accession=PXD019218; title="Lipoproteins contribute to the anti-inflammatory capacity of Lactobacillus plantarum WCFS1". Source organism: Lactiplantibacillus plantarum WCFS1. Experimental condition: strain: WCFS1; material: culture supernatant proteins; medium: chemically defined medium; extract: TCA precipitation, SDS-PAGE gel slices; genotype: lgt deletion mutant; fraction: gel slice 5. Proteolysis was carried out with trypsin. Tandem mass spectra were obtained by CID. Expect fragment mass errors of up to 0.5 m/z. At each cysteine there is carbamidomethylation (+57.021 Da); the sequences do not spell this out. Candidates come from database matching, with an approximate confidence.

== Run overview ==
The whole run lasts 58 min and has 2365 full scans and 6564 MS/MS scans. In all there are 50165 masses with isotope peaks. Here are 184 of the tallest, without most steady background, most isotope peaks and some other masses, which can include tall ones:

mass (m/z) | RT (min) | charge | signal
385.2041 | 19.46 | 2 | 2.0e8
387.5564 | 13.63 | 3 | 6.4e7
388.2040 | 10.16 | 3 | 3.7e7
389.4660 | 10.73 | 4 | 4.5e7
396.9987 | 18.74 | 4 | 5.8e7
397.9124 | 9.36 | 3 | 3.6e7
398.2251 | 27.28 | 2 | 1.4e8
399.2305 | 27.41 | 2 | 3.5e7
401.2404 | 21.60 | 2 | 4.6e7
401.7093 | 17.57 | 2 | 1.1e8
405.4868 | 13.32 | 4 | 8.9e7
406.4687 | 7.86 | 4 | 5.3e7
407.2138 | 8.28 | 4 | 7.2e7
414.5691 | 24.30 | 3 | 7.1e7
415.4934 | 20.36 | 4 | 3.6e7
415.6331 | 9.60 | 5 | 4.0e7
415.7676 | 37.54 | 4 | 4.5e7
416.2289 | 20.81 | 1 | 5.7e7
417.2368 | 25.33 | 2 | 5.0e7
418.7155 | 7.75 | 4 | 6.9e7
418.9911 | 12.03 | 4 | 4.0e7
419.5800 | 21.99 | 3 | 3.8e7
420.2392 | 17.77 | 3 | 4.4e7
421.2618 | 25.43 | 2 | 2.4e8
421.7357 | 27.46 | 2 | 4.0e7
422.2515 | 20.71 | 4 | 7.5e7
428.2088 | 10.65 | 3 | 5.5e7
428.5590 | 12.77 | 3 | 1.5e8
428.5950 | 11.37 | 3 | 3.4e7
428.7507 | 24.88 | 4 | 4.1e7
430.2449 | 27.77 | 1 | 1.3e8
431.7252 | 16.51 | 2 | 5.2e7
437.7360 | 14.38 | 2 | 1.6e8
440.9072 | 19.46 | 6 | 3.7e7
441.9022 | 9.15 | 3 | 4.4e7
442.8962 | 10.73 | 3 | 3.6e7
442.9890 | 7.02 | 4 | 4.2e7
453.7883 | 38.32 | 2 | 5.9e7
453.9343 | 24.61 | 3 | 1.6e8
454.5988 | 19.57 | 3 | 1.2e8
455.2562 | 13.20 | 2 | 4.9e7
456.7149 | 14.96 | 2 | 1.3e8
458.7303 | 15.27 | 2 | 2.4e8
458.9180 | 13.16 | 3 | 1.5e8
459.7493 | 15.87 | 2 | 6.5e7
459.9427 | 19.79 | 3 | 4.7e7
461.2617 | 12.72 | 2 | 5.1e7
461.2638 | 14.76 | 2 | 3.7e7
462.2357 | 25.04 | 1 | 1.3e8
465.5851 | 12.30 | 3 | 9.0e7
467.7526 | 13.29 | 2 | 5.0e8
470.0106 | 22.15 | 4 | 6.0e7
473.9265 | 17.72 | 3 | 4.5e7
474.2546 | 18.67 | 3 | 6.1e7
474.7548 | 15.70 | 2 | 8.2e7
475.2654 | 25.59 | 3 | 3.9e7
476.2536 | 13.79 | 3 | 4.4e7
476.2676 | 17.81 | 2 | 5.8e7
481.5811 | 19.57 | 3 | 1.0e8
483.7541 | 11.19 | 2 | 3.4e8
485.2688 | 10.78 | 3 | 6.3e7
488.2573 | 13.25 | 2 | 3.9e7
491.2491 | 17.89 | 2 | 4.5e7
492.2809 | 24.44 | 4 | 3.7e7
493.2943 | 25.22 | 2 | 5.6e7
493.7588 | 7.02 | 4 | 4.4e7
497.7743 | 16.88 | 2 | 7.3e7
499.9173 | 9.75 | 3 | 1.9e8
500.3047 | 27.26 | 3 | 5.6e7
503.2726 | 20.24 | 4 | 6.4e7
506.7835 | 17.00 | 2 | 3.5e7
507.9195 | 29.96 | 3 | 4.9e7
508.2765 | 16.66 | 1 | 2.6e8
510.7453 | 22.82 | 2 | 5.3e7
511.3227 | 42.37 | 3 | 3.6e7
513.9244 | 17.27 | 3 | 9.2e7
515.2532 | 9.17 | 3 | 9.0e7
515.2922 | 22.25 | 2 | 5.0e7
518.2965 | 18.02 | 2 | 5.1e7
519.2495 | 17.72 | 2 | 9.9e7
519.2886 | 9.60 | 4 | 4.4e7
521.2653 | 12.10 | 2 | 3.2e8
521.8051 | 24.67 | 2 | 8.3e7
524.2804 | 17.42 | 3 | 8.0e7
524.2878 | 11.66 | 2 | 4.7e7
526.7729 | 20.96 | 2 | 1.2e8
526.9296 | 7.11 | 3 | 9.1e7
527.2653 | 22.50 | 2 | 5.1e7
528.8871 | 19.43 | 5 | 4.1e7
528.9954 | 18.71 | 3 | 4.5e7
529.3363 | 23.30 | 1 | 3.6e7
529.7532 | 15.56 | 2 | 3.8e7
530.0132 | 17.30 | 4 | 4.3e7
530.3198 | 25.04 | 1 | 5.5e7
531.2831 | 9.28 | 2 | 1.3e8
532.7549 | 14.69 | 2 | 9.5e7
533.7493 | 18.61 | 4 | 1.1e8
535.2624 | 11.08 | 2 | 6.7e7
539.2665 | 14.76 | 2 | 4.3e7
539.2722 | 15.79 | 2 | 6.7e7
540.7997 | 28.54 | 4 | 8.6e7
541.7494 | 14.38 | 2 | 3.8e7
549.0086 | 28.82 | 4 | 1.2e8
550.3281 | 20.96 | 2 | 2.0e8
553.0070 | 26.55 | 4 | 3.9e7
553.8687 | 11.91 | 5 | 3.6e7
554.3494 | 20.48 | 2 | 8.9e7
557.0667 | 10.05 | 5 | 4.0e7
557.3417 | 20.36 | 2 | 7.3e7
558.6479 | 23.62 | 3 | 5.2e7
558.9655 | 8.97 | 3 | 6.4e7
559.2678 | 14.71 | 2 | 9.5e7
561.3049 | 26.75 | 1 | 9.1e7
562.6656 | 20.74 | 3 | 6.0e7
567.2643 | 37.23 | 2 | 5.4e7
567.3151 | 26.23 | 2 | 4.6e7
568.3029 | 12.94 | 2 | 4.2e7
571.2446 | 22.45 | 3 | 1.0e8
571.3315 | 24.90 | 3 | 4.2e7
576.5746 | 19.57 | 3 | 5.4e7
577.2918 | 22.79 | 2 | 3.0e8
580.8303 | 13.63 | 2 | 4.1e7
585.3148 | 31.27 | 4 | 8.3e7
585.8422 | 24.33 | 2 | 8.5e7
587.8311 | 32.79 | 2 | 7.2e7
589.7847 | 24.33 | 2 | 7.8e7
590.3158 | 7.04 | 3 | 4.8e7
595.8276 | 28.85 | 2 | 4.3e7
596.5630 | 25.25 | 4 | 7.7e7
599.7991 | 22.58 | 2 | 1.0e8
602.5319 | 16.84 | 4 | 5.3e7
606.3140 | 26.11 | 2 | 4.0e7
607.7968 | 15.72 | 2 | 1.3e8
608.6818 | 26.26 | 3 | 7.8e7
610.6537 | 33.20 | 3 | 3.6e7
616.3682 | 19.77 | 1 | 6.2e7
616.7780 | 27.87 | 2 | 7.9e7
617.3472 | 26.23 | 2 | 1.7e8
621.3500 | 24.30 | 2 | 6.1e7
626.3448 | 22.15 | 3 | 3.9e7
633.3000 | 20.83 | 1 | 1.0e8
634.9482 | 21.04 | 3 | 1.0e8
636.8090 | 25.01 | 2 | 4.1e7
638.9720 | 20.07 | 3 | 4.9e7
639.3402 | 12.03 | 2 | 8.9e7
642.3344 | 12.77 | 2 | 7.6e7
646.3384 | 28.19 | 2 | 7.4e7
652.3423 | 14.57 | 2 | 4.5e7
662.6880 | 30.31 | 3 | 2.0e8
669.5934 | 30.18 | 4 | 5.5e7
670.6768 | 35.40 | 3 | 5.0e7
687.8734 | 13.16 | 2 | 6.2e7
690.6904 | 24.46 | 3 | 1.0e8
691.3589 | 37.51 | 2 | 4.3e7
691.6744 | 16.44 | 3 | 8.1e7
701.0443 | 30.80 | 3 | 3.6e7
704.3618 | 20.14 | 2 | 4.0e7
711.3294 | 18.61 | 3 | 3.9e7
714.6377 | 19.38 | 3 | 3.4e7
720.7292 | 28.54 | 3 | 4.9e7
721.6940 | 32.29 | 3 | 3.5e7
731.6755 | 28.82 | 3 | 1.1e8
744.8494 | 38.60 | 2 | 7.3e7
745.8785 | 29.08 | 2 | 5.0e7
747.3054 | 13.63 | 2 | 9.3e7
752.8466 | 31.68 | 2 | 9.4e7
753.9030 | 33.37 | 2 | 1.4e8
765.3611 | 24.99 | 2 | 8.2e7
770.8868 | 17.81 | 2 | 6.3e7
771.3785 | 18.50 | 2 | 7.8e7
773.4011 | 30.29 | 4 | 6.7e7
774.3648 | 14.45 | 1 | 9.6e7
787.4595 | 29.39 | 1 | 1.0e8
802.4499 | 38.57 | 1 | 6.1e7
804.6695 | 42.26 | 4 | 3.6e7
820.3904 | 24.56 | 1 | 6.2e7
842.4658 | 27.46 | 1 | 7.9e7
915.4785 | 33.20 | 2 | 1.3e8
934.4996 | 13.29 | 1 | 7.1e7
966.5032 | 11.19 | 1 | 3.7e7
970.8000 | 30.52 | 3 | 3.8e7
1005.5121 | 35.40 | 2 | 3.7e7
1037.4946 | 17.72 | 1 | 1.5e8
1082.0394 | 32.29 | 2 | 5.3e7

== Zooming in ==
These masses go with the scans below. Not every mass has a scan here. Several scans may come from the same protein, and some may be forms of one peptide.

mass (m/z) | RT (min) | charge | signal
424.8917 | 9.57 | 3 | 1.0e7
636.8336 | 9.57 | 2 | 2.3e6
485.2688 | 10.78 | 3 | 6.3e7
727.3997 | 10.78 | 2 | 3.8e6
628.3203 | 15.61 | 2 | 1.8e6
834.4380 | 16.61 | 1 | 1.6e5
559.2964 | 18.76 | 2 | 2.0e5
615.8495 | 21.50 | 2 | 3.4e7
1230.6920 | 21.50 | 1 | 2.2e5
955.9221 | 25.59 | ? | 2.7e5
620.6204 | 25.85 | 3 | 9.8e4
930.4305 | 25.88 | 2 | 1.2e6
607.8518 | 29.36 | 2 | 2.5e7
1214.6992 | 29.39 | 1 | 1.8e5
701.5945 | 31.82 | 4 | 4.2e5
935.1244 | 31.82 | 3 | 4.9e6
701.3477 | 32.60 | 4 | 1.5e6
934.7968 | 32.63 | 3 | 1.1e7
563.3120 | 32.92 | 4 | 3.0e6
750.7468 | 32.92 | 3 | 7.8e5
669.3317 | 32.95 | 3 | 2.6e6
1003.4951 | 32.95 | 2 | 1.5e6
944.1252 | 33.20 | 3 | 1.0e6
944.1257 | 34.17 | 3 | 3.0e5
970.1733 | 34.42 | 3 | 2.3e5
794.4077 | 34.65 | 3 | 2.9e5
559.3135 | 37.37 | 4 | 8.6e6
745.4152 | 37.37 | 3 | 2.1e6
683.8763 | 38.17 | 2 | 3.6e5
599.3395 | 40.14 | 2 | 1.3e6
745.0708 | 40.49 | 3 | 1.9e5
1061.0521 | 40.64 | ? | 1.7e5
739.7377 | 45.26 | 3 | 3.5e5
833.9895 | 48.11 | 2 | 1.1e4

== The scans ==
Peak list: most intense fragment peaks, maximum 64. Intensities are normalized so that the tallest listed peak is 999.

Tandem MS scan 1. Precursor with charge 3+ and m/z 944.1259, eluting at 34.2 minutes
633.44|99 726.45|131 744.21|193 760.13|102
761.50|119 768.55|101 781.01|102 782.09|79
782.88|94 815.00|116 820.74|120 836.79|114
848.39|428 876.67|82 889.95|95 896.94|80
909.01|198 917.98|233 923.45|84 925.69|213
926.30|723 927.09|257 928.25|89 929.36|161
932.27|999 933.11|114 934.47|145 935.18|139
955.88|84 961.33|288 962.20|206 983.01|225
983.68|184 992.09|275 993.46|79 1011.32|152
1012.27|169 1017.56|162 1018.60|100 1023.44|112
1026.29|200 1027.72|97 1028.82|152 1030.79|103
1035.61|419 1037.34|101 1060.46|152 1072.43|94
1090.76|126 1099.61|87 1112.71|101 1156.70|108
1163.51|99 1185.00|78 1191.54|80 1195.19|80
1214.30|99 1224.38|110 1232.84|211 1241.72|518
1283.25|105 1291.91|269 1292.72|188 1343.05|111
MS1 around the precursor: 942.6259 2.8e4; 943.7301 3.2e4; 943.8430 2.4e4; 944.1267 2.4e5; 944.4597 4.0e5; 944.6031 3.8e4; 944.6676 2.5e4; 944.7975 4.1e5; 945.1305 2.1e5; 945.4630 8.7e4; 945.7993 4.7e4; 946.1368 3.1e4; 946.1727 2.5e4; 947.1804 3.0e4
Candidate sequences:
1) QYNTYKS[+27.9949]QYGSSFSTVLSQNGLTTK (15%)
2) QYNTYKSQYGSS[+27.9949]FSTVLSQNGLTTK (5%)
3) QYNTYKSQYGS[+27.9949]SFSTVLSQNGLTTK (5%)
4) QYNTYKSQYGSSFS[+27.9949]TVLSQNGLTTK (5%)
Protein: Foldase protein PrsA 1 (prsA1, Q88X05), if the peptide is right
Explained peaks, taking the likeliest candidate: 926.30 is b16-H2O++, 1241.72 is b22++, 848.39 is y8+, 1035.61 is b18++, 961.33 is y9+, 992.09 is b17++, 1291.91 is b23++, 962.20 is y9+ M+1, 1060.46 is y10+, 761.50 is y7+, 1023.44 is b8-H2O+, 1156.70 is b20++, 633.44 is y6+, 1099.61 is b19++, 1185.00 is b21++

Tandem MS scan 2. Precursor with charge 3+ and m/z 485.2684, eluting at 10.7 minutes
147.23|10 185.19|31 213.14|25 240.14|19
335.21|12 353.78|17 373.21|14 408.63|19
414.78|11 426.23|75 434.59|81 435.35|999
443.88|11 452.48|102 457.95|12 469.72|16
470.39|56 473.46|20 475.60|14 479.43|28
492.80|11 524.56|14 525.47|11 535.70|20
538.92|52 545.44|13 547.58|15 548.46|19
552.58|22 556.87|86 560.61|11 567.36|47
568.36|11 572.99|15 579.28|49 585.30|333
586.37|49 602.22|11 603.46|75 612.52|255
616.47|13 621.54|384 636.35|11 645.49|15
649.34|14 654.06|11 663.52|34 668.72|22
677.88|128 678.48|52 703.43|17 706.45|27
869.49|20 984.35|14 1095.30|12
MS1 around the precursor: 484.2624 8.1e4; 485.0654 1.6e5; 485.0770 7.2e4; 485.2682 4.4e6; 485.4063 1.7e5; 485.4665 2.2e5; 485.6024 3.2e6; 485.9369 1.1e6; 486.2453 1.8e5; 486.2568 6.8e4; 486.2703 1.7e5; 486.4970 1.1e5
Candidate sequences:
1) VLEKDYGSKVSTK (99%)
Protein: Foldase protein PrsA 1 (prsA1, Q88X05)
Explained peaks: 435.35 is y8++, 621.54 is y11++, 585.30 is b5+, 612.52 is y11-H2O++, 677.88 is y12++, 452.48 is y12+++, 556.87 is y10++, 426.23 is y8-H2O++, 470.39 is b4+, 586.37 is b5+ M+1, 567.36 is b5-H2O+, 185.19 is a2+, 479.43 is precursor-H2O+++, 706.45 is y7+, 213.14 is b2+, 869.49 is y8+, 568.36 is b5-H2O+ M+1

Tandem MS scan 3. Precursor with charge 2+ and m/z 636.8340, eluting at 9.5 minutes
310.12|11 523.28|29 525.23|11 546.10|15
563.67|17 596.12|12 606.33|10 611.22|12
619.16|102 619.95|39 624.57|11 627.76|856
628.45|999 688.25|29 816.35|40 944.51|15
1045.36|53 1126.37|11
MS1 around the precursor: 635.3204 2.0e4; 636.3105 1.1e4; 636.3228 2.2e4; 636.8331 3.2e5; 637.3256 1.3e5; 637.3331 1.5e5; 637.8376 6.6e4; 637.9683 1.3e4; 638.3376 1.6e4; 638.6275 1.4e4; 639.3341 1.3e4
Candidate sequences:
1) QVTKQYNTYK (99%)
Protein: Foldase protein PrsA 1 (prsA1, Q88X05)
Explained peaks: 627.76 is precursor-H2O++, 1045.36 is y8+, 816.35 is y6+, 688.25 is y5+, 523.28 is y8++, 525.23 is y4+, 310.12 is y2+

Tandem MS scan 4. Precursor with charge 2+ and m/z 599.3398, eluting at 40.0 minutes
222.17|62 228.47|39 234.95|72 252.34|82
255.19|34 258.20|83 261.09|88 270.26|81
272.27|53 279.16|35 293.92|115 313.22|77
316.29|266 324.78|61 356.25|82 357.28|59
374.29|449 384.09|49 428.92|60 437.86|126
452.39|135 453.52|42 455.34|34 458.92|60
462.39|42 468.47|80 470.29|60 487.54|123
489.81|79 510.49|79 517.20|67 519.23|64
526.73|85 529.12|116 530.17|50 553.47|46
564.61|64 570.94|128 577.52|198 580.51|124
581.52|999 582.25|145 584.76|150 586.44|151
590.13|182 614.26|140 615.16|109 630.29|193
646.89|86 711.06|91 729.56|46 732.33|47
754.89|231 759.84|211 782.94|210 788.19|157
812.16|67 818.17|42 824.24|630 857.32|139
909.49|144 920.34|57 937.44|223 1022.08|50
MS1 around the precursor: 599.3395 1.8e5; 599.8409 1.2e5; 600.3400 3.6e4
Candidate sequences:
1) [-17.0265]-QVLQQMILNK (99%)
Protein: Foldase protein PrsA 1 (prsA1, Q88X05)
Explained peaks: 824.24 is b7+, 374.29 is y3+, 937.44 is b8+, 452.39 is b4+, 437.86 is y7++, 580.51 is b5+, 487.54 is y4+, 261.09 is y2+, 356.25 is y3-H2O+, 470.29 is y4-NH3+, 729.56 is y6-NH3+, 453.52 is b4+ M+1

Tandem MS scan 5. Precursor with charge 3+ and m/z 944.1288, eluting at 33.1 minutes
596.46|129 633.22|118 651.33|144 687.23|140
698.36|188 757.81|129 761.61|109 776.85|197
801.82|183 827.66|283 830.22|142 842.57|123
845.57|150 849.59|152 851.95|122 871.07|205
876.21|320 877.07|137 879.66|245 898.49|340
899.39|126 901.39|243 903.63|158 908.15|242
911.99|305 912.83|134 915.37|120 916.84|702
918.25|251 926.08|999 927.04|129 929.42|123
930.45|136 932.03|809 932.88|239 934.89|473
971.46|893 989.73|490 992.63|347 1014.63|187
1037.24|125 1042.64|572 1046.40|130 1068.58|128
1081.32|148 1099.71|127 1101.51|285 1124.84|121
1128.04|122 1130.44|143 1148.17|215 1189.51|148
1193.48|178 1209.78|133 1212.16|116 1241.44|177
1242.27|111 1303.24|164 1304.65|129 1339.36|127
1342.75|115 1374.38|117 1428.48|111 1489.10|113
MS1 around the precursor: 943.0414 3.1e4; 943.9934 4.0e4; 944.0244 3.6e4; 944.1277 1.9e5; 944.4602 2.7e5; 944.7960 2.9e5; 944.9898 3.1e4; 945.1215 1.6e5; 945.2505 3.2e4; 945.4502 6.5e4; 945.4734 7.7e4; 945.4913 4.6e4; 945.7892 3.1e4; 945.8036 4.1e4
Candidate sequences:
1) QYNTYKSQYGSSFSTVLS[+27.9949]QNGLTTK (35%)
Protein: Foldase protein PrsA 1 (prsA1, Q88X05), if the peptide is right
Explained peaks: 989.73 is y9+, 876.21 is y8+, 1241.44 is b22++, 1081.32 is y20++, 1189.51 is y11+, 877.07 is y8+ M+1, 1099.71 is b19++, 633.22 is y6+, 1342.75 is b24++ or y24-H2O++, 761.61 is y7+

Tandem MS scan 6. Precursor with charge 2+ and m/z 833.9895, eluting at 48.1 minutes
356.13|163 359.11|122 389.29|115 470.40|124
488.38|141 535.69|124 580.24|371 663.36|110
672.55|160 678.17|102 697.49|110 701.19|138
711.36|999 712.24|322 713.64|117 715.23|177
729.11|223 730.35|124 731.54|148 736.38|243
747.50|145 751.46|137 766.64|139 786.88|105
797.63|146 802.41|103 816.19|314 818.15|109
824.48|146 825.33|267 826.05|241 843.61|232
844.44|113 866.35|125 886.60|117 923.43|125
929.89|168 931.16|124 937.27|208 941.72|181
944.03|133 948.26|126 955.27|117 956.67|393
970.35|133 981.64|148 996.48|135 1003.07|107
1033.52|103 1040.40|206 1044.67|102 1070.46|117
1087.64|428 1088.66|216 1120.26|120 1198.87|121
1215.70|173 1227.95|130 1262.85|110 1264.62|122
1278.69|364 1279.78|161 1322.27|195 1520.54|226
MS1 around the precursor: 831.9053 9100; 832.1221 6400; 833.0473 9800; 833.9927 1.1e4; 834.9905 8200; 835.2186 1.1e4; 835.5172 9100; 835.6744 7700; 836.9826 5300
Against scan 4, the neutral mass is about 469.30 Da heavier. The peaks in common include scan 4's b5+ and b7+. Moved by the same mass, divided by the ion's charge: scan 4's y3+ to 843.61 (y7+ here), y4+ to 956.67 (y8+ here), y7++ to 672.55 (y11++ here).
Candidate sequences:
1) [-17.0265]-QVLQQMILNKVLEK (99%)
Protein: Foldase protein PrsA 1 (prsA1, Q88X05)
Explained peaks: 711.36 is b6+, 1087.64 is y9+, 956.67 is y8+, 580.24 is b5+, 1278.69 is b11+, 712.24 is b6+ M+1, 843.61 is y7+, 729.11 is y12++, 1088.66 is y9+ M+1, 1215.70 is y10+, 1279.78 is b11+ M+1, 672.55 is y11++, 824.48 is b7+, 488.38 is y4+, 389.29 is y3+, 844.44 is y7+ M+1, 1033.52 is b9-H2O+

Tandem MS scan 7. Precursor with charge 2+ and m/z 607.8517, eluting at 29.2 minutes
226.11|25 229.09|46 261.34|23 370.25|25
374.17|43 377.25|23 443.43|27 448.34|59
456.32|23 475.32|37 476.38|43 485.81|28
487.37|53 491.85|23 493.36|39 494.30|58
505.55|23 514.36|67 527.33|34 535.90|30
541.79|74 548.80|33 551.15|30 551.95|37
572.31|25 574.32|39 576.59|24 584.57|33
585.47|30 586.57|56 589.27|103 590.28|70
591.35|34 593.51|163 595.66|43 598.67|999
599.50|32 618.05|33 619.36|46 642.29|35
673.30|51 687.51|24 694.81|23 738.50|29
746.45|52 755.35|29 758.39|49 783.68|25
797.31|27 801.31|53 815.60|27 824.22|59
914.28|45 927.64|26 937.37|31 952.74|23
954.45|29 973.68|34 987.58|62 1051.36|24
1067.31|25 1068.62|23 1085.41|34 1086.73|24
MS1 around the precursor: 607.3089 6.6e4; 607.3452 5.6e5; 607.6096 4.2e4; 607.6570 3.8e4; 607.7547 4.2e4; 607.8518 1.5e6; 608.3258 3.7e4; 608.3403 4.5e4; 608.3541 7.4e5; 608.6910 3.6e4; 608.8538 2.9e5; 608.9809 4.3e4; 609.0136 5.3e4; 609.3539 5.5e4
Compared with scan 4, the neutral mass is about 17.02 Da heavier. Recurring here: scan 4's y2+, y3+ and y4+. Shifted by that mass: that scan's b8+ to 954.45.
Candidate sequences:
1) QVLQQMILNK (99%)
Protein: Foldase protein PrsA 1 (prsA1, Q88X05)
Explained peaks: 598.67 is precursor-H2O++, 987.58 is y8+, 487.37 is y4+, 746.45 is y6+, 374.17 is y3+, 954.45 is b8+, 1086.73 is y9+, 1068.62 is b9+, 261.34 is y2+

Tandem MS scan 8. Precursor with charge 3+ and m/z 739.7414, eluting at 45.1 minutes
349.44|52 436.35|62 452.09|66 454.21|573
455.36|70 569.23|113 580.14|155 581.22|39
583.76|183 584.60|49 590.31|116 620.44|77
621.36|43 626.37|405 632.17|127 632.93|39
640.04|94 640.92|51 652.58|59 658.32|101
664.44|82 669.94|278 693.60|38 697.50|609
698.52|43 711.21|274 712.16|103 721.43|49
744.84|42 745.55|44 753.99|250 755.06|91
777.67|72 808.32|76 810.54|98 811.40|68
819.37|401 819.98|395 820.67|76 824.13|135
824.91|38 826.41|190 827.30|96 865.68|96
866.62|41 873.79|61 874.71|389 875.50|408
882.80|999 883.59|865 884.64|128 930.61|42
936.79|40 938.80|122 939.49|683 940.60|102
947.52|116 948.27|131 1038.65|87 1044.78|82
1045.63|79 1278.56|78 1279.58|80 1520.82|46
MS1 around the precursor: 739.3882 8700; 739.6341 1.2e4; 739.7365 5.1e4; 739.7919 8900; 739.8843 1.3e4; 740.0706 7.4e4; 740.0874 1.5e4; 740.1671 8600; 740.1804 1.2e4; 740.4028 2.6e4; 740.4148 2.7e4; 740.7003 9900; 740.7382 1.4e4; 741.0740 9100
Against scan 6, the neutral mass is about 550.24 Da heavier. Recurring here: scan 6's b5+, b6+ and b11+. Moved by the same mass, divided by the ion's charge: scan 6's y3+ to 939.49 (y8+ here), y4+ to 1038.65 (y9+ here), y11++ to 947.52 (y16++ here).
Candidate sequences:
1) [-17.0265]-QVLQQMILNKVLEKDYGSK (99%)
Protein: Foldase protein PrsA 1 (prsA1, Q88X05)
Explained peaks: 882.80 is b15++, 939.49 is y8+, 697.50 is y12++ or y6+, 454.21 is y4+, 819.37 is y14++, 669.94 is y17+++, 711.21 is b6+, 753.99 is y13++, 826.41 is y7+, 583.76 is y10++, 580.14 is b5+, 590.31 is b10++, 947.52 is y16++, 569.23 is y5+, 712.16 is b6+ M+1, 940.60 is y8+ M+1, 810.54 is y14-H2O++, 827.30 is y7+ M+1, 640.04 is b11++, 1038.65 is y9+, 1044.78 is y18-H2O++, 1278.56 is b11+, 808.32 is y7-H2O+, 455.36 is y4+ M+1, 452.09 is b4+, 349.44 is y6++, 1520.82 is b13+, 581.22 is b5+ M+1

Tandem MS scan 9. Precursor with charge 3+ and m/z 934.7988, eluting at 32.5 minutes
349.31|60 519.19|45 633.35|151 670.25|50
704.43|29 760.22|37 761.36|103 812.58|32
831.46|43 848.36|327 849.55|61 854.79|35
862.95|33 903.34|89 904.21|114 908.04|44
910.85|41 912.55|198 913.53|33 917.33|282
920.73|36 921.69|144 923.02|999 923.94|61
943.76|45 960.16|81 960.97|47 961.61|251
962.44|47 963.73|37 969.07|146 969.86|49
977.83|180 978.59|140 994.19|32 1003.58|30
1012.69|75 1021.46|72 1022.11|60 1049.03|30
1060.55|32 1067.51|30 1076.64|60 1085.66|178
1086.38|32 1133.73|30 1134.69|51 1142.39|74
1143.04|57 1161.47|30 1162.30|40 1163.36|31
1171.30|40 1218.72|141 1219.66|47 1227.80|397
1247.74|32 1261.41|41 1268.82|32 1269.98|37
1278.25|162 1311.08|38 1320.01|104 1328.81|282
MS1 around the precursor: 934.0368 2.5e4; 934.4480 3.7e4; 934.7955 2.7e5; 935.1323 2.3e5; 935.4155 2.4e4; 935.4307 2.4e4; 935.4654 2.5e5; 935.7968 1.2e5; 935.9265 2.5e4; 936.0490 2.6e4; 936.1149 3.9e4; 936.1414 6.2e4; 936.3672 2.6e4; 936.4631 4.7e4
Candidate sequences:
1) QYNTYKSQYGSSFSTVLSQNGLTTK (99%)
Protein: Foldase protein PrsA 1 (prsA1, Q88X05)
Explained peaks: 1227.80 is b22++, 848.36 is y8+, 1328.81 is b24++ or y24-H2O++, 961.61 is y9+, 912.55 is b16-H2O++, 977.83 is b17++, 1085.66 is b19++, 1278.25 is b23++, 633.35 is y6+, 969.07 is b17-H2O++, 921.69 is b16++, 1218.72 is b22-H2O++, 1320.01 is b24-H2O++ or b24-NH3++, 761.36 is y7+, 1021.46 is b18++, 849.55 is y8+ M+1, 349.31 is y3+, 670.25 is b5+, 962.44 is y9+ M+1, 519.19 is y5+, 1060.55 is y10+, 704.43 is b12++

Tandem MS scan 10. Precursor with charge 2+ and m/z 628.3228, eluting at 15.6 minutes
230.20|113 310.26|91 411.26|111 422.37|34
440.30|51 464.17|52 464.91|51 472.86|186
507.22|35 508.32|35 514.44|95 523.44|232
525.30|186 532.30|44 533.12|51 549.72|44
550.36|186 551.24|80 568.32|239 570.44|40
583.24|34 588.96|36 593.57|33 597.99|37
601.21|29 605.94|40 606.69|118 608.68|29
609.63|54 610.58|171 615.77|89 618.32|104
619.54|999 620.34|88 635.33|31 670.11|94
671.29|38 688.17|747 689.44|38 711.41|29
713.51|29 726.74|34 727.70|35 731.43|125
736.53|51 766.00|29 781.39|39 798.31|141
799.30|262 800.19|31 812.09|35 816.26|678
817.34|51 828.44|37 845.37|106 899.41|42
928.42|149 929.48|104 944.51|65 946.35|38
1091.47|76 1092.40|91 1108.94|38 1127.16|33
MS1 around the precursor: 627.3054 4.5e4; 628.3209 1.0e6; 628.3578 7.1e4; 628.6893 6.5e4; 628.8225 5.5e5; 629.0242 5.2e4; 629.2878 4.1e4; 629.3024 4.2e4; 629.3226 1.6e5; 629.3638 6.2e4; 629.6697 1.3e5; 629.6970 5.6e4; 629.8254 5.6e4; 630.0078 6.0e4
Compared with scan 3, this peptide measures about 17.02 Da lighter. The peaks in common include scan 3's y2+, y4+, y5+, y6+ and y8++.
Candidate sequences:
1) [-17.0265]-QVTKQYNTYK (99%)
Protein: Foldase protein PrsA 1 (prsA1, Q88X05)
Explained peaks: 619.54 is precursor-H2O++, 688.17 is y5+, 816.26 is y6+, 799.30 is y6-NH3+, 568.32 is b5+, 523.44 is y8++, 472.86 is y7++, 550.36 is b5-H2O+, 525.30 is y4+, 928.42 is b8-H2O+, 798.31 is y6-H2O+, 731.43 is b6+, 411.26 is y3+, 845.37 is b7+, 514.44 is y8-H2O++, 1092.40 is b9-NH3+, 310.26 is y2+, 1091.47 is b9-H2O+, 944.51 is y7+, 440.30 is b4+, 817.34 is y6+ M+1, 946.35 is b8+, 828.44 is b7-NH3+, 507.22 is y4-H2O+, 422.37 is b4-H2O+, 800.19 is y6-NH3+ M+1, 713.51 is b6-H2O+

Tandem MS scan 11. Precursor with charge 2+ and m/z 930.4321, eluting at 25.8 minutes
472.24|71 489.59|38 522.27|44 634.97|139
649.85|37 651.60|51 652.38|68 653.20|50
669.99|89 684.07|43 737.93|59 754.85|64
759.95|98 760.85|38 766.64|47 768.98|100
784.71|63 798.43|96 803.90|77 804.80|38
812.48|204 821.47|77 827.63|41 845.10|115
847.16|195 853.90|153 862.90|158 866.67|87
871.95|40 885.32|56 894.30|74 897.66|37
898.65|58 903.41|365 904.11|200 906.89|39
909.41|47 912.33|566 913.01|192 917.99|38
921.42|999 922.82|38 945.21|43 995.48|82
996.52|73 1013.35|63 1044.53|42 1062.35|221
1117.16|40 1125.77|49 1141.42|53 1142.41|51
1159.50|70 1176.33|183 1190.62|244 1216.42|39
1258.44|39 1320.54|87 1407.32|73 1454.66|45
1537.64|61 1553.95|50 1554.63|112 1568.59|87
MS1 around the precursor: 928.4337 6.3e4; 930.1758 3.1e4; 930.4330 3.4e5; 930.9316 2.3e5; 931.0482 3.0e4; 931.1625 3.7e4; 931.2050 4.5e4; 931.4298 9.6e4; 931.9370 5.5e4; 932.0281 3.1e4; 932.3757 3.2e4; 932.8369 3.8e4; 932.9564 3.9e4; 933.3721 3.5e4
Candidate sequences:
1) QYNTYKSQYGSSFSTV (99%)
Protein: Foldase protein PrsA 1 (prsA1, Q88X05)
Explained peaks: 921.42 is precursor-H2O++, 1190.62 is y11+, 1062.35 is y10+, 847.16 is y8+, 1176.33 is b9+, 1554.63 is b13+, 798.43 is b6+, 669.99 is b5+, 866.67 is y15++, 1320.54 is b11+, 1568.59 is y14+, 995.48 is b8-H2O+, 1407.32 is b12+, 1159.50 is b9-NH3+, 784.71 is y14++, 1013.35 is b8+, 1537.64 is b13-NH3+, 885.32 is b7+, 1454.66 is y13+, 522.27 is y5-H2O+, 684.07 is y7+, 1216.42 is b10-NH3+

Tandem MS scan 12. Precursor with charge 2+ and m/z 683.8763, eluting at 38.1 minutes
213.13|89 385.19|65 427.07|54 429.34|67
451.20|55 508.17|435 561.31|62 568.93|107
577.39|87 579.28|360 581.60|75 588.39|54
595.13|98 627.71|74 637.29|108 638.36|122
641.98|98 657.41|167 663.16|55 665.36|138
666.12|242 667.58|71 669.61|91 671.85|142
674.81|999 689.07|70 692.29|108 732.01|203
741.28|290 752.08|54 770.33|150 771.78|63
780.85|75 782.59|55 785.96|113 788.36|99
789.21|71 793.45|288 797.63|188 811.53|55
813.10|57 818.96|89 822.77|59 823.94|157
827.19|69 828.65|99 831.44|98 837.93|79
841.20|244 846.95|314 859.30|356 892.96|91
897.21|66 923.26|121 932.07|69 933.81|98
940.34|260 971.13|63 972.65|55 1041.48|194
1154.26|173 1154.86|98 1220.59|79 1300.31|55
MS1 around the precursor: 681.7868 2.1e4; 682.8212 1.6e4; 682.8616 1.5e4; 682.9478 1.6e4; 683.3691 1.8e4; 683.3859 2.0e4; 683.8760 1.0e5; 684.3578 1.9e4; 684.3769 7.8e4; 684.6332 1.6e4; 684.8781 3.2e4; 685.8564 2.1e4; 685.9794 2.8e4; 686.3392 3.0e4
Candidate sequences:
1) VLLTFTLAGCGSK (99%)
Protein: Foldase protein PrsA 1 (prsA1, Q88X05)
Explained peaks: 674.81 is precursor-H2O++, 508.17 is y5+, 579.28 is y6+, 859.30 is b8+, 793.45 is y8+, 940.34 is y9+, 1041.48 is y10+, 657.41 is b6-H2O+, 770.33 is b7-H2O+, 692.29 is y7+, 568.93 is y11-H2O++, 788.36 is b7+, 831.44 is a8+, 213.13 is b2+, 1220.59 is b12+, 561.31 is y6-H2O+, 451.20 is y4+, 427.07 is b4+

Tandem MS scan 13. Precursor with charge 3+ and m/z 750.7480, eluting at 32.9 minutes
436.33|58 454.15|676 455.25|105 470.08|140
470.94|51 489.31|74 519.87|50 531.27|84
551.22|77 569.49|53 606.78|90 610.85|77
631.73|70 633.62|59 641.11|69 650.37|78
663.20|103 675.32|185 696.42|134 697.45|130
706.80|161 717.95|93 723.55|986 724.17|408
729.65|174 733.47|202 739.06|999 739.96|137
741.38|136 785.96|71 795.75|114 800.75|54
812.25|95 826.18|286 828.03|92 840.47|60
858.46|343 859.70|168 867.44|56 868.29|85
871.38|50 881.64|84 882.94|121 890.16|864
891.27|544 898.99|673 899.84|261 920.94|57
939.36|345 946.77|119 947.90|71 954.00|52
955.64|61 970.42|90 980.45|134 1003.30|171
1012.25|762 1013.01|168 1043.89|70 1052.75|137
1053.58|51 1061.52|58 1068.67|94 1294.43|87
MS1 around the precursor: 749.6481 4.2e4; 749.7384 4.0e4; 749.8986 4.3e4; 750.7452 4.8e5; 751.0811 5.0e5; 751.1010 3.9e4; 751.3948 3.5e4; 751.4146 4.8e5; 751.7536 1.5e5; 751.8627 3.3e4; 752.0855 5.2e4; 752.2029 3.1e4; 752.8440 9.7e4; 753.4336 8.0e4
Against scan 8, this peptide measures about 33.02 Da heavier. The peaks in common include scan 8's y4+, y7+ and y8+. Moved by the same mass, divided by the ion's charge: that scan's b10++ to 606.78, b15++ to 898.99.
Candidate sequences:
1) QVLQQM[+15.9949]ILNKVLEKDYGSK (99%)
Protein: Foldase protein PrsA 1 (prsA1, Q88X05)
Explained peaks: 890.16 is b15-H2O++, 1012.25 is y17++, 454.15 is y4+, 898.99 is b15++, 939.36 is y8+, 826.18 is y7+, 675.32 is y17+++, 1052.75 is b18++ or y18-H2O++, 980.45 is b16++, 455.25 is y4+ M+1, 606.78 is b10++, 970.42 is b8+, 551.22 is y5-H2O+, 641.11 is y11++, 955.64 is y16++, 840.47 is b7-NH3+, 1061.52 is y18++, 519.87 is y9++

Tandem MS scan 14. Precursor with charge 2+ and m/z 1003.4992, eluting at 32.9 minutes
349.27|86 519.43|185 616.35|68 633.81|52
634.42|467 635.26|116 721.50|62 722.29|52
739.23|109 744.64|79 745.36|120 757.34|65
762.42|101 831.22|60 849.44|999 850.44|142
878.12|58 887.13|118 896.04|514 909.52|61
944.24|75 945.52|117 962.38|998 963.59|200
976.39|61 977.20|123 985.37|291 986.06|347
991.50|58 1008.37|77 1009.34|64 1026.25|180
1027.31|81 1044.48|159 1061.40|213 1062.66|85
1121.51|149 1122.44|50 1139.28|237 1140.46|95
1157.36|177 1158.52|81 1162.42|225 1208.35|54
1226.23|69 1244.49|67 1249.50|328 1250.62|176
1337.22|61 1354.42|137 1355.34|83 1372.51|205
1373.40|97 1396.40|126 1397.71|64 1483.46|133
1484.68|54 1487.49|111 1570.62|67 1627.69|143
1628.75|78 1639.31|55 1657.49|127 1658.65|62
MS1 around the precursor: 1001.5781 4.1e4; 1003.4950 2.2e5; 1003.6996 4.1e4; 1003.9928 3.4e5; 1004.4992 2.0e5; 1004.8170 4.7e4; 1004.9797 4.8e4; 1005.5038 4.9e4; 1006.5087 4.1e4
Candidate sequences:
1) SQYGSSFSTVLSQN[+0.9840]GLTTK (98%)
Protein: Foldase protein PrsA 1 (prsA1, Q88X05)
Explained peaks: 849.44 is y8+, 962.38 is y9+, 896.04 is y17++, 634.42 is y6+, 1249.50 is y12+, 1139.28 is b11-H2O+, 1162.42 is y11+, 1061.40 is y10+, 1372.51 is b13+, 1026.25 is b10-H2O+, 1157.36 is b11+, 1250.62 is y12+ M+1, 1044.48 is b10+ or y10-NH3+, 1627.69 is y16+, 850.44 is y8+ M+1, 1354.42 is b13-H2O+, 1483.46 is y14+, 1657.49 is b16+, 1396.40 is y13+, 745.36 is y7-NH3+, 635.26 is y6+ M+1, 1487.49 is b14+, 739.23 is b7-H2O+, 762.42 is y7+, 1373.40 is b13+ M+1, 349.27 is y3+, 1355.34 is b13-H2O+ M+1, 1158.52 is b11+ M+1, 1628.75 is y16+ M+1, 944.24 is y9-H2O+, 1226.23 is b12-H2O+, 1244.49 is b12+, 1570.62 is y15+, 757.34 is b7+, 1658.65 is b16+ M+1, 831.22 is y8-H2O+

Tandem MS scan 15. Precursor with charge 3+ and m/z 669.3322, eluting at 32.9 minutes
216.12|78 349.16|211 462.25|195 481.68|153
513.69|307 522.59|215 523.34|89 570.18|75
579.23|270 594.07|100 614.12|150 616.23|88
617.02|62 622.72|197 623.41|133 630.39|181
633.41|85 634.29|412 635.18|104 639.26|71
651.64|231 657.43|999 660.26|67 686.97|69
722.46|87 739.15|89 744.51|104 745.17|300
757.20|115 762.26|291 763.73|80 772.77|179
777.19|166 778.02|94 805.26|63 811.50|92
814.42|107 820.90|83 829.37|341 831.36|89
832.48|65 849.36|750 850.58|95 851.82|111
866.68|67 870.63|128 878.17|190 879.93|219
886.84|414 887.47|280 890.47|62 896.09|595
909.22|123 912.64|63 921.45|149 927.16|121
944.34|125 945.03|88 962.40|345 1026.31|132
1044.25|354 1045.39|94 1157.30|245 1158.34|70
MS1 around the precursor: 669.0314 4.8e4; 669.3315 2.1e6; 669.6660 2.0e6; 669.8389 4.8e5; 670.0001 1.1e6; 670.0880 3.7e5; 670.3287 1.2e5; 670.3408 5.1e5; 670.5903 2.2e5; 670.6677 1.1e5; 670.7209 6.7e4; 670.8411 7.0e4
The same neutral mass as scan 14, in a different charge state and at about the same time. Recurring here: that scan's b7+, y3+, y6+, y7+, y8+, y9+ and y17++.
Candidate sequences:
1) SQYGSSFSTVLSQN[+0.9840]GLTTK (95%)
Protein: Foldase protein PrsA 1 (prsA1, Q88X05)
Explained peaks: 849.36 is y8+, 896.09 is y17++, 886.84 is y17-H2O++, 634.29 is y6+, 1044.25 is b10+, 962.40 is y9+, 829.37 is b16++, 513.69 is b10-H2O++, 762.26 is y7+, 579.23 is b11++, 879.93 is b17++, 349.16 is y3+, 622.72 is b12++, 462.25 is y4+, 772.77 is b15++, 481.68 is y9++, 921.45 is b18-H2O++, 757.20 is b7+, 814.42 is y16++, 744.51 is b14++, 635.18 is y6+ M+1, 1045.39 is b10+ M+1, 739.15 is b7-H2O+, 831.36 is y8-H2O+, 616.23 is y6-H2O+ or y12-H2O++, 763.73 is b15-H2O++, 216.12 is b2+, 570.18 is b11-H2O++, 686.97 is b13++, 805.26 is y16-H2O++

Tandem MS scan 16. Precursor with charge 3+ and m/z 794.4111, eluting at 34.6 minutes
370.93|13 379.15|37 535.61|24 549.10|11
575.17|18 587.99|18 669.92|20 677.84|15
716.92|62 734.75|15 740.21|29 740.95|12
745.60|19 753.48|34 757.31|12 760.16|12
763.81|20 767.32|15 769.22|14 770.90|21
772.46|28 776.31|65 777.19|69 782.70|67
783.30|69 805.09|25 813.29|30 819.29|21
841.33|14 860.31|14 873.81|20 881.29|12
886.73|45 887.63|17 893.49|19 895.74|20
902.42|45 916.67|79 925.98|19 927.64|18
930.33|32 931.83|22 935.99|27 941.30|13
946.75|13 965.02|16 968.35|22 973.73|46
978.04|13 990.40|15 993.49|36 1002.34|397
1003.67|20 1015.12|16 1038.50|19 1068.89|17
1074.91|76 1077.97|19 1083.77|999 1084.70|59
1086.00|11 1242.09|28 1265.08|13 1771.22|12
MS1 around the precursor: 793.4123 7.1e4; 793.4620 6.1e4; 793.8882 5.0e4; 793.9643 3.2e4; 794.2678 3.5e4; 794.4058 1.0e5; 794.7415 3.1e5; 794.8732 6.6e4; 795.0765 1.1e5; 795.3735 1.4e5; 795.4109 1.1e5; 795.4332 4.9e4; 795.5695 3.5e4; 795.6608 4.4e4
Against scan 15, the neutral mass is about 375.24 Da heavier. Recurring here: scan 15's b15++. Shifted by that mass, divided by the ion's charge: scan 15's y16++ to 1002.34 (y19++ here), y17++ to 1083.77 (y20++ here).
Candidate sequences:
1) SQYGSSFSTVLSQNGLTTKTFK (90%)
Protein: Foldase protein PrsA 1 (prsA1, Q88X05)
Explained peaks: 1083.77 is y20++, 1002.34 is y19++, 973.73 is y18++, 886.73 is y16++, 379.15 is b3+, 813.29 is y15++, 740.21 is b7-NH3+, 772.46 is b15++, 895.74 is y8+

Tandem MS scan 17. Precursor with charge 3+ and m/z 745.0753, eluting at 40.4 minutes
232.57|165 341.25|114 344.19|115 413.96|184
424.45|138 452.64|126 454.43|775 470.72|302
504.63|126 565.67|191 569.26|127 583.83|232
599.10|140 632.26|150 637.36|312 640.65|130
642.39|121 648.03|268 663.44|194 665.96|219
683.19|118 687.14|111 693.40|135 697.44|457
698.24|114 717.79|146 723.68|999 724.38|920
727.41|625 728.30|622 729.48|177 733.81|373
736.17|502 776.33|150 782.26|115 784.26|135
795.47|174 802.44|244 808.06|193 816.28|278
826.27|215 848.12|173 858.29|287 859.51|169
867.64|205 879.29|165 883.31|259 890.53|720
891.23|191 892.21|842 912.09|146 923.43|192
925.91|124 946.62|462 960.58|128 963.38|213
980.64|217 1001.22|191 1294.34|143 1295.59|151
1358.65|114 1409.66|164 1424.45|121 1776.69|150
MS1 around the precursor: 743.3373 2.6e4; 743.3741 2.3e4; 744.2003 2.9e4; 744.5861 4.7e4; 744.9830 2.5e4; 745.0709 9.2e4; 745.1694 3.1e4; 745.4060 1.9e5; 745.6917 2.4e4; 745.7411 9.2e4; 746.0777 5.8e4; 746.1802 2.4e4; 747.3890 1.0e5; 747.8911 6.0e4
Relative to scan 8, this peptide measures about 16.00 Da heavier. Recurring here: that scan's y4+, y5+, y7+ and y10++. Moved by the same mass, divided by the ion's charge: scan 8's b6+ to 727.41, b11++ to 648.03, b15++ to 890.53.
Candidate sequences:
1) [-17.0265]-QVLQQM[+15.9949]ILNKVLEKDYGSK (99%)
Protein: Foldase protein PrsA 1 (prsA1, Q88X05)
Explained peaks: 454.43 is y4+, 890.53 is b15++, 727.41 is b6+, 946.62 is y16-H2O++, 697.44 is y6+, 637.36 is y16+++, 470.72 is y8++, 648.03 is b11++, 583.83 is y10++, 826.27 is y7+, 413.96 is y7++, 569.26 is y5+

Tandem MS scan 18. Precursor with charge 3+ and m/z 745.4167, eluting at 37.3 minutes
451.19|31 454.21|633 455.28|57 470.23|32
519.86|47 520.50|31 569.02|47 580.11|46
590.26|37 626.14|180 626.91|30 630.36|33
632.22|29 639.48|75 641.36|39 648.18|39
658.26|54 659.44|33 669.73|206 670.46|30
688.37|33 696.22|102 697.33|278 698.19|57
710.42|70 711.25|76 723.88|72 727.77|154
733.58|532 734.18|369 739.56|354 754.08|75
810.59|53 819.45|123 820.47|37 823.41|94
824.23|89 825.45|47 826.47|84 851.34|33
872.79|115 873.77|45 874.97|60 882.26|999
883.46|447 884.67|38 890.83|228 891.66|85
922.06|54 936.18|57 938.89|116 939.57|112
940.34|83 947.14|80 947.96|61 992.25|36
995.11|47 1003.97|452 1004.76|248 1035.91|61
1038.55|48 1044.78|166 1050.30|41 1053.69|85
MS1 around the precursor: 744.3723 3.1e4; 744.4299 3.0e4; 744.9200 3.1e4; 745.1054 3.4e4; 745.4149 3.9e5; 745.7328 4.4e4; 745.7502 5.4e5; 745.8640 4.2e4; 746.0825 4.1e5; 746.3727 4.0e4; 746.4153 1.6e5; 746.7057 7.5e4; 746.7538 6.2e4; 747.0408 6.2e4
Relative to scan 13, this peptide measures about 15.99 Da lighter. Shared peaks include scan 13's y4+, y7+, y8+ and y9++. Moved by the same mass, divided by the ion's charge: scan 13's b15++ to 890.83, y17++ to 1003.97, y17+++ to 669.73, y18++ to 1053.69.
Candidate sequences:
1) QVLQQMILNKVLEKDYGSK (99%)
Protein: Foldase protein PrsA 1 (prsA1, Q88X05)
Explained peaks: 882.26 is b15-H2O++, 454.21 is y4+, 1003.97 is y17++, 739.56 is precursor-H2O+++, 697.33 is y6+, 890.83 is b15++, 669.73 is y17+++, 1044.78 is b18++ or y18-H2O++, 819.45 is y14++, 939.57 is y8+, 696.22 is b12-H2O++, 823.41 is b7-H2O+, 1053.69 is y18++, 826.47 is y7+, 754.08 is y13++, 710.42 is b6-H2O+, 455.28 is y4+ M+1, 698.19 is y6+ M+1, 1038.55 is y9+, 519.86 is y9++

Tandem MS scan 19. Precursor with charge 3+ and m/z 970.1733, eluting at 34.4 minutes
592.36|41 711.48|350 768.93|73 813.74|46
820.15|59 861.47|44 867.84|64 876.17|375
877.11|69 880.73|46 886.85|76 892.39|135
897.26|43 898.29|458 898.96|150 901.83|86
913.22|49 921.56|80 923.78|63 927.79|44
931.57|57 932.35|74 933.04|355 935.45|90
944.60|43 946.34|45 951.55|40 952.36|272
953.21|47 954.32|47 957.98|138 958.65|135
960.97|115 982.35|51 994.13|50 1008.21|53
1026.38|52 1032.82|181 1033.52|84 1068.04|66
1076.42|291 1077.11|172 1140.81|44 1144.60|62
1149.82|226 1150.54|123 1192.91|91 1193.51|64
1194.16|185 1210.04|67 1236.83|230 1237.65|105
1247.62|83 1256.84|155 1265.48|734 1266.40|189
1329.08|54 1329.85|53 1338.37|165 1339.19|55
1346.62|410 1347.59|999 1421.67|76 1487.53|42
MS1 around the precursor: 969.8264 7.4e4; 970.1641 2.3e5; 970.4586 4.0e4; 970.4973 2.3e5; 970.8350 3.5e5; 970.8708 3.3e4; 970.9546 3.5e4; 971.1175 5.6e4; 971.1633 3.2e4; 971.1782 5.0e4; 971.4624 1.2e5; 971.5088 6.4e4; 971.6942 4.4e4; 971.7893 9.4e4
Compared with scan 15, the neutral mass is about 902.52 Da heavier. Moved by the same mass, divided by the ion's charge: scan 15's y9++ to 933.04 (y16++ here), y16++ to 1265.48 (y23++ here), y17++ to 1347.59 (y24++ here).
Candidate sequences:
1) SQYGSSFSTVLSQN[+0.9840]GLTTKTFKEQLR (80%)
2) SQYGSSFSTVLSQNGLTTKTFKEQLR picked at isotope +1 (5%)
Protein: Foldase protein PrsA 1 (prsA1, Q88X05)
Explained peaks, taking the likeliest candidate: 1347.59 is y24++, 1265.48 is y23++, 876.17 is y15++, 933.04 is y16++, 711.48 is y12++, 1076.42 is y19++, 1338.37 is y24-H2O++, 1256.84 is y23-H2O++, 1150.54 is y9+ or y20++, 1033.52 is y18++, 921.56 is y7+, 1421.67 is y12+, 768.93 is y13++, 1026.38 is b10-H2O+, 1487.53 is b14+

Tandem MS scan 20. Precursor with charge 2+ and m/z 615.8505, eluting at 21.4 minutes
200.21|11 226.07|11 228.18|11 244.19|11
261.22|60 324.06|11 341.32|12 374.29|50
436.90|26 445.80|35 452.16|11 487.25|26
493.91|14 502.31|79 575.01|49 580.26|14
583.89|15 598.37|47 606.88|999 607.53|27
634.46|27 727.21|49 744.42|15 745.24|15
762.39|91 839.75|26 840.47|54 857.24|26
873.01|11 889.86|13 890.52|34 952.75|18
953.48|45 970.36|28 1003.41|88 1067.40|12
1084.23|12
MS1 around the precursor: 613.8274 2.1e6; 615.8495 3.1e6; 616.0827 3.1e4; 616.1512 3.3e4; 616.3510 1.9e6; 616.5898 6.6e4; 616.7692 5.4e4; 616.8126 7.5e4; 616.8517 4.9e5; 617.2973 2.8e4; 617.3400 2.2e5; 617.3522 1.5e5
Relative to scan 7, the neutral mass is about 16.00 Da heavier. Shared peaks include scan 7's y2+, y3+ and y4+. Shifted by that mass: that scan's b8+ to 970.36, y6+ to 762.39, y8+ to 1003.41.
Candidate sequences:
1) QVLQQM[+15.9949]ILNK (99%)
Protein: Foldase protein PrsA 1 (prsA1, Q88X05)
Explained peaks: 606.88 is precursor-H2O++, 762.39 is y6+, 1003.41 is y8+, 502.31 is y8++, 261.22 is y2+, 840.47 is b7-NH3+, 374.29 is y3+, 727.21 is b6-NH3+, 953.48 is b8-NH3+, 445.80 is y7++, 890.52 is y7+, 970.36 is b8+, 634.46 is y5+, 487.25 is y4+, 857.24 is b7+

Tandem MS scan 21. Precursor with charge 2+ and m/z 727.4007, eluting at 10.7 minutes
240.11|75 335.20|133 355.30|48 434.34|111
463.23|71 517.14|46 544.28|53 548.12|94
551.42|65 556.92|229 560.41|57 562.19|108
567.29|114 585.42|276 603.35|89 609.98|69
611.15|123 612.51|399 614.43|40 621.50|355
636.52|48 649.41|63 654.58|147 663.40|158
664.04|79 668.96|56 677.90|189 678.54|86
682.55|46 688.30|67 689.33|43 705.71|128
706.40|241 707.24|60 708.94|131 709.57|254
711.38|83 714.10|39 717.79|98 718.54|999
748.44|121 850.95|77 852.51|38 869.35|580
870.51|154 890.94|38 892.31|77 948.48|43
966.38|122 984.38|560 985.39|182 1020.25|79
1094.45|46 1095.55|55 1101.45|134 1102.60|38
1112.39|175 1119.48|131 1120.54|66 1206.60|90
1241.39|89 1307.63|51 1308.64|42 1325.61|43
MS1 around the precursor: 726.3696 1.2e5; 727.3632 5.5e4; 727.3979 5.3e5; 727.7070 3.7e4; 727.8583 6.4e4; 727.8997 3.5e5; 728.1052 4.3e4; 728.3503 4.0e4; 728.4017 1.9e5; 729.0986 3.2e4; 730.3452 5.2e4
The same neutral mass as scan 2, in a different charge state and at about the same time. The peaks in common include that scan's b5+, y7+, y8+, y10++, y11++ and y12++.
Candidate sequences:
1) VLEKDYGSKVSTK (99%)
Protein: Foldase protein PrsA 1 (prsA1, Q88X05)
Explained peaks: 718.54 is precursor-H2O++, 869.35 is y8+, 984.38 is y9+, 612.51 is y11-H2O++, 621.50 is y11++, 585.42 is b5+, 706.40 is y7+, 556.92 is y10++, 677.90 is y12++, 985.39 is y9+ M+1, 1112.39 is y10+, 870.51 is y8+ M+1, 654.58 is b12++, 1101.45 is b10-H2O+, 335.20 is y3+, 1119.48 is b10+, 748.44 is b6+, 567.29 is b5-H2O+, 434.34 is y4+, 562.19 is y5+, 1206.60 is b11+, 1241.39 is y11+, 892.31 is b8+, 688.30 is y7-H2O+, 1120.54 is b10+ M+1, 649.41 is y6+, 707.24 is y7+ M+1, 1095.55 is y10-NH3+, 544.28 is y5-H2O+, 1307.63 is b12+, 1094.45 is y10-H2O+, 1308.64 is b12+ M+1, 852.51 is y8-NH3+

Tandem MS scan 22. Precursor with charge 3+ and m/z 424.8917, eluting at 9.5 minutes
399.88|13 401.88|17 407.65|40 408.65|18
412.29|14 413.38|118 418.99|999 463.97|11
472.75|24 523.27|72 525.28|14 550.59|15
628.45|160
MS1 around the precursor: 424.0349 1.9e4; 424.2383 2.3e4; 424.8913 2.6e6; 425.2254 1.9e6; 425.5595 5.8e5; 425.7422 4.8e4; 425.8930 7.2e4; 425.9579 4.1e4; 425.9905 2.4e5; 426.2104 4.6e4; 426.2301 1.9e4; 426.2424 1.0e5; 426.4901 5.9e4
Candidate sequences:
1) QVTKQYNTYK (90%)
Protein: Foldase protein PrsA 1 (prsA1, Q88X05)
Explained peaks: 418.99 is precursor-H2O+++, 523.27 is y8++, 472.75 is y7++

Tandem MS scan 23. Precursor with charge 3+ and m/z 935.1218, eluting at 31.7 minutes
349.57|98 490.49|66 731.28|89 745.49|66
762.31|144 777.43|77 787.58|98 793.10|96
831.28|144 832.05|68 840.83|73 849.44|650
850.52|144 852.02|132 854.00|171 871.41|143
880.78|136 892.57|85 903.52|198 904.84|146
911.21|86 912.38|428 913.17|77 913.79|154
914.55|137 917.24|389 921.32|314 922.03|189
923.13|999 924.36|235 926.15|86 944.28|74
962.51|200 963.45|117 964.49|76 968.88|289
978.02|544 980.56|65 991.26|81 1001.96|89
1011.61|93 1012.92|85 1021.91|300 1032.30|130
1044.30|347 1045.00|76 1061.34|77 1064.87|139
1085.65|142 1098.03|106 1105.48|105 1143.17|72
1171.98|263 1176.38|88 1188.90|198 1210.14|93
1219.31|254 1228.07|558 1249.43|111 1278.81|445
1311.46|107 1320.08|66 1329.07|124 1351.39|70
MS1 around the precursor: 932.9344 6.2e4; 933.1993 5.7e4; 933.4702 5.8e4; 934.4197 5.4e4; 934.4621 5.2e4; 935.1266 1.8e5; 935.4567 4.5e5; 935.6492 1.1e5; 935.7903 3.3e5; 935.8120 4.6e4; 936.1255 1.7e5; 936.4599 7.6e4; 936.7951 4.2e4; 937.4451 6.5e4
Relative to scan 9, the neutral mass is about 0.97 Da heavier. The peaks in common include that scan's b16++, b17++, b18++, b19++ and b22++.
Candidate sequences:
1) QYNTYKSQYGSSFSTVLSQN[+0.9840]GLTTK (90%)
Protein: Foldase protein PrsA 1 (prsA1, Q88X05)
Explained peaks: 849.44 is y8+, 1228.07 is b22++, 978.02 is b17++, 1278.81 is b23++, 912.38 is b16-H2O++, 921.32 is b16++, 1021.91 is b18++, 1171.98 is b21++, 1219.31 is b22-H2O++, 962.51 is y9+, 762.31 is y7+, 850.52 is y8+ M+1, 1085.65 is b19++, 1329.07 is b24++ or y24-H2O++, 963.45 is y9+ M+1, 1176.38 is b9+, 892.57 is y24+++, 1061.34 is y10+, 1143.17 is b20++, 745.49 is y7-NH3+, 1320.08 is b24-H2O++

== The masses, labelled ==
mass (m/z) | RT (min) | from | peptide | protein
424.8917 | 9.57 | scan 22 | QVTKQYNTYK | prsA1
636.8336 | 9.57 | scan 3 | QVTKQYNTYK | prsA1
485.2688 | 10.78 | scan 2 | VLEKDYGSKVSTK | prsA1
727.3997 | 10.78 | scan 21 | VLEKDYGSKVSTK | prsA1
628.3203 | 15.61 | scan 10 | [-17.0265]-QVTKQYNTYK | prsA1
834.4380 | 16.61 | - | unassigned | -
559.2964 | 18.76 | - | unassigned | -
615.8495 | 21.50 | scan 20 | QVLQQM[+15.9949]ILNK | prsA1
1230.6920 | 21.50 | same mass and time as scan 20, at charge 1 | QVLQQM[+15.9949]ILNK | prsA1
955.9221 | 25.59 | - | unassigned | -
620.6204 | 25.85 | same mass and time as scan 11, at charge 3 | QYNTYKSQYGSSFSTV | prsA1
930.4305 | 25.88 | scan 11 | QYNTYKSQYGSSFSTV | prsA1
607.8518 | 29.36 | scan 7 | QVLQQMILNK | prsA1
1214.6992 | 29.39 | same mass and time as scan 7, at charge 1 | QVLQQMILNK | prsA1
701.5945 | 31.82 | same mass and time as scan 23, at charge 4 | QYNTYKSQYGSSFSTVLSQN[+0.9840]GLTTK | prsA1
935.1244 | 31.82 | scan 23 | QYNTYKSQYGSSFSTVLSQN[+0.9840]GLTTK | prsA1
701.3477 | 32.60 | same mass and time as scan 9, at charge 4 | QYNTYKSQYGSSFSTVLSQNGLTTK | prsA1
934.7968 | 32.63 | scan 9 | QYNTYKSQYGSSFSTVLSQNGLTTK | prsA1
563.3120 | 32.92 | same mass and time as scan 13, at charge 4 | QVLQQM[+15.9949]ILNKVLEKDYGSK | prsA1
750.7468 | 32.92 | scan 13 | QVLQQM[+15.9949]ILNKVLEKDYGSK | prsA1
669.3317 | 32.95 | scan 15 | SQYGSSFSTVLSQN[+0.9840]GLTTK | prsA1
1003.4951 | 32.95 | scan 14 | SQYGSSFSTVLSQN[+0.9840]GLTTK | prsA1
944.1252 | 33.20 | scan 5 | QYNTYKSQYGSSFSTVLS[+27.9949]QNGLTTK (only a guess) | prsA1, if the peptide is right
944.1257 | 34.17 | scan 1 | QYNTYKS[+27.9949]QYGSSFSTVLSQNGLTTK (only a guess) | prsA1, if the peptide is right
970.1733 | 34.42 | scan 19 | SQYGSSFSTVLSQN[+0.9840]GLTTKTFKEQLR (uncertain) | prsA1
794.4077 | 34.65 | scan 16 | SQYGSSFSTVLSQNGLTTKTFK | prsA1
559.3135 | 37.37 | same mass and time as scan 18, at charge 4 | QVLQQMILNKVLEKDYGSK | prsA1
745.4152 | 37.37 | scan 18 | QVLQQMILNKVLEKDYGSK | prsA1
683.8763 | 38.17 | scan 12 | VLLTFTLAGCGSK | prsA1
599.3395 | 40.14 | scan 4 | [-17.0265]-QVLQQMILNK | prsA1
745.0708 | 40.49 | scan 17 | [-17.0265]-QVLQQM[+15.9949]ILNKVLEKDYGSK | prsA1
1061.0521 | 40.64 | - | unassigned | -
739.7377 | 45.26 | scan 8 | [-17.0265]-QVLQQMILNKVLEKDYGSK | prsA1
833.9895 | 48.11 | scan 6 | [-17.0265]-QVLQQMILNKVLEK | prsA1

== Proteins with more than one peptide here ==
- Scans 2, 3, 4, 6, 7, 8, 9, 10, 11, 12, 13, 14, 15, 16, 17, 18, 19, 20, 21, 22 and 23: 11 peptides of Foldase protein PrsA 1 (prsA1, Q88X05). These scans cover residues 11-23 and 50-108 of its 298 residues. Scans 1 and 5 may belong here too.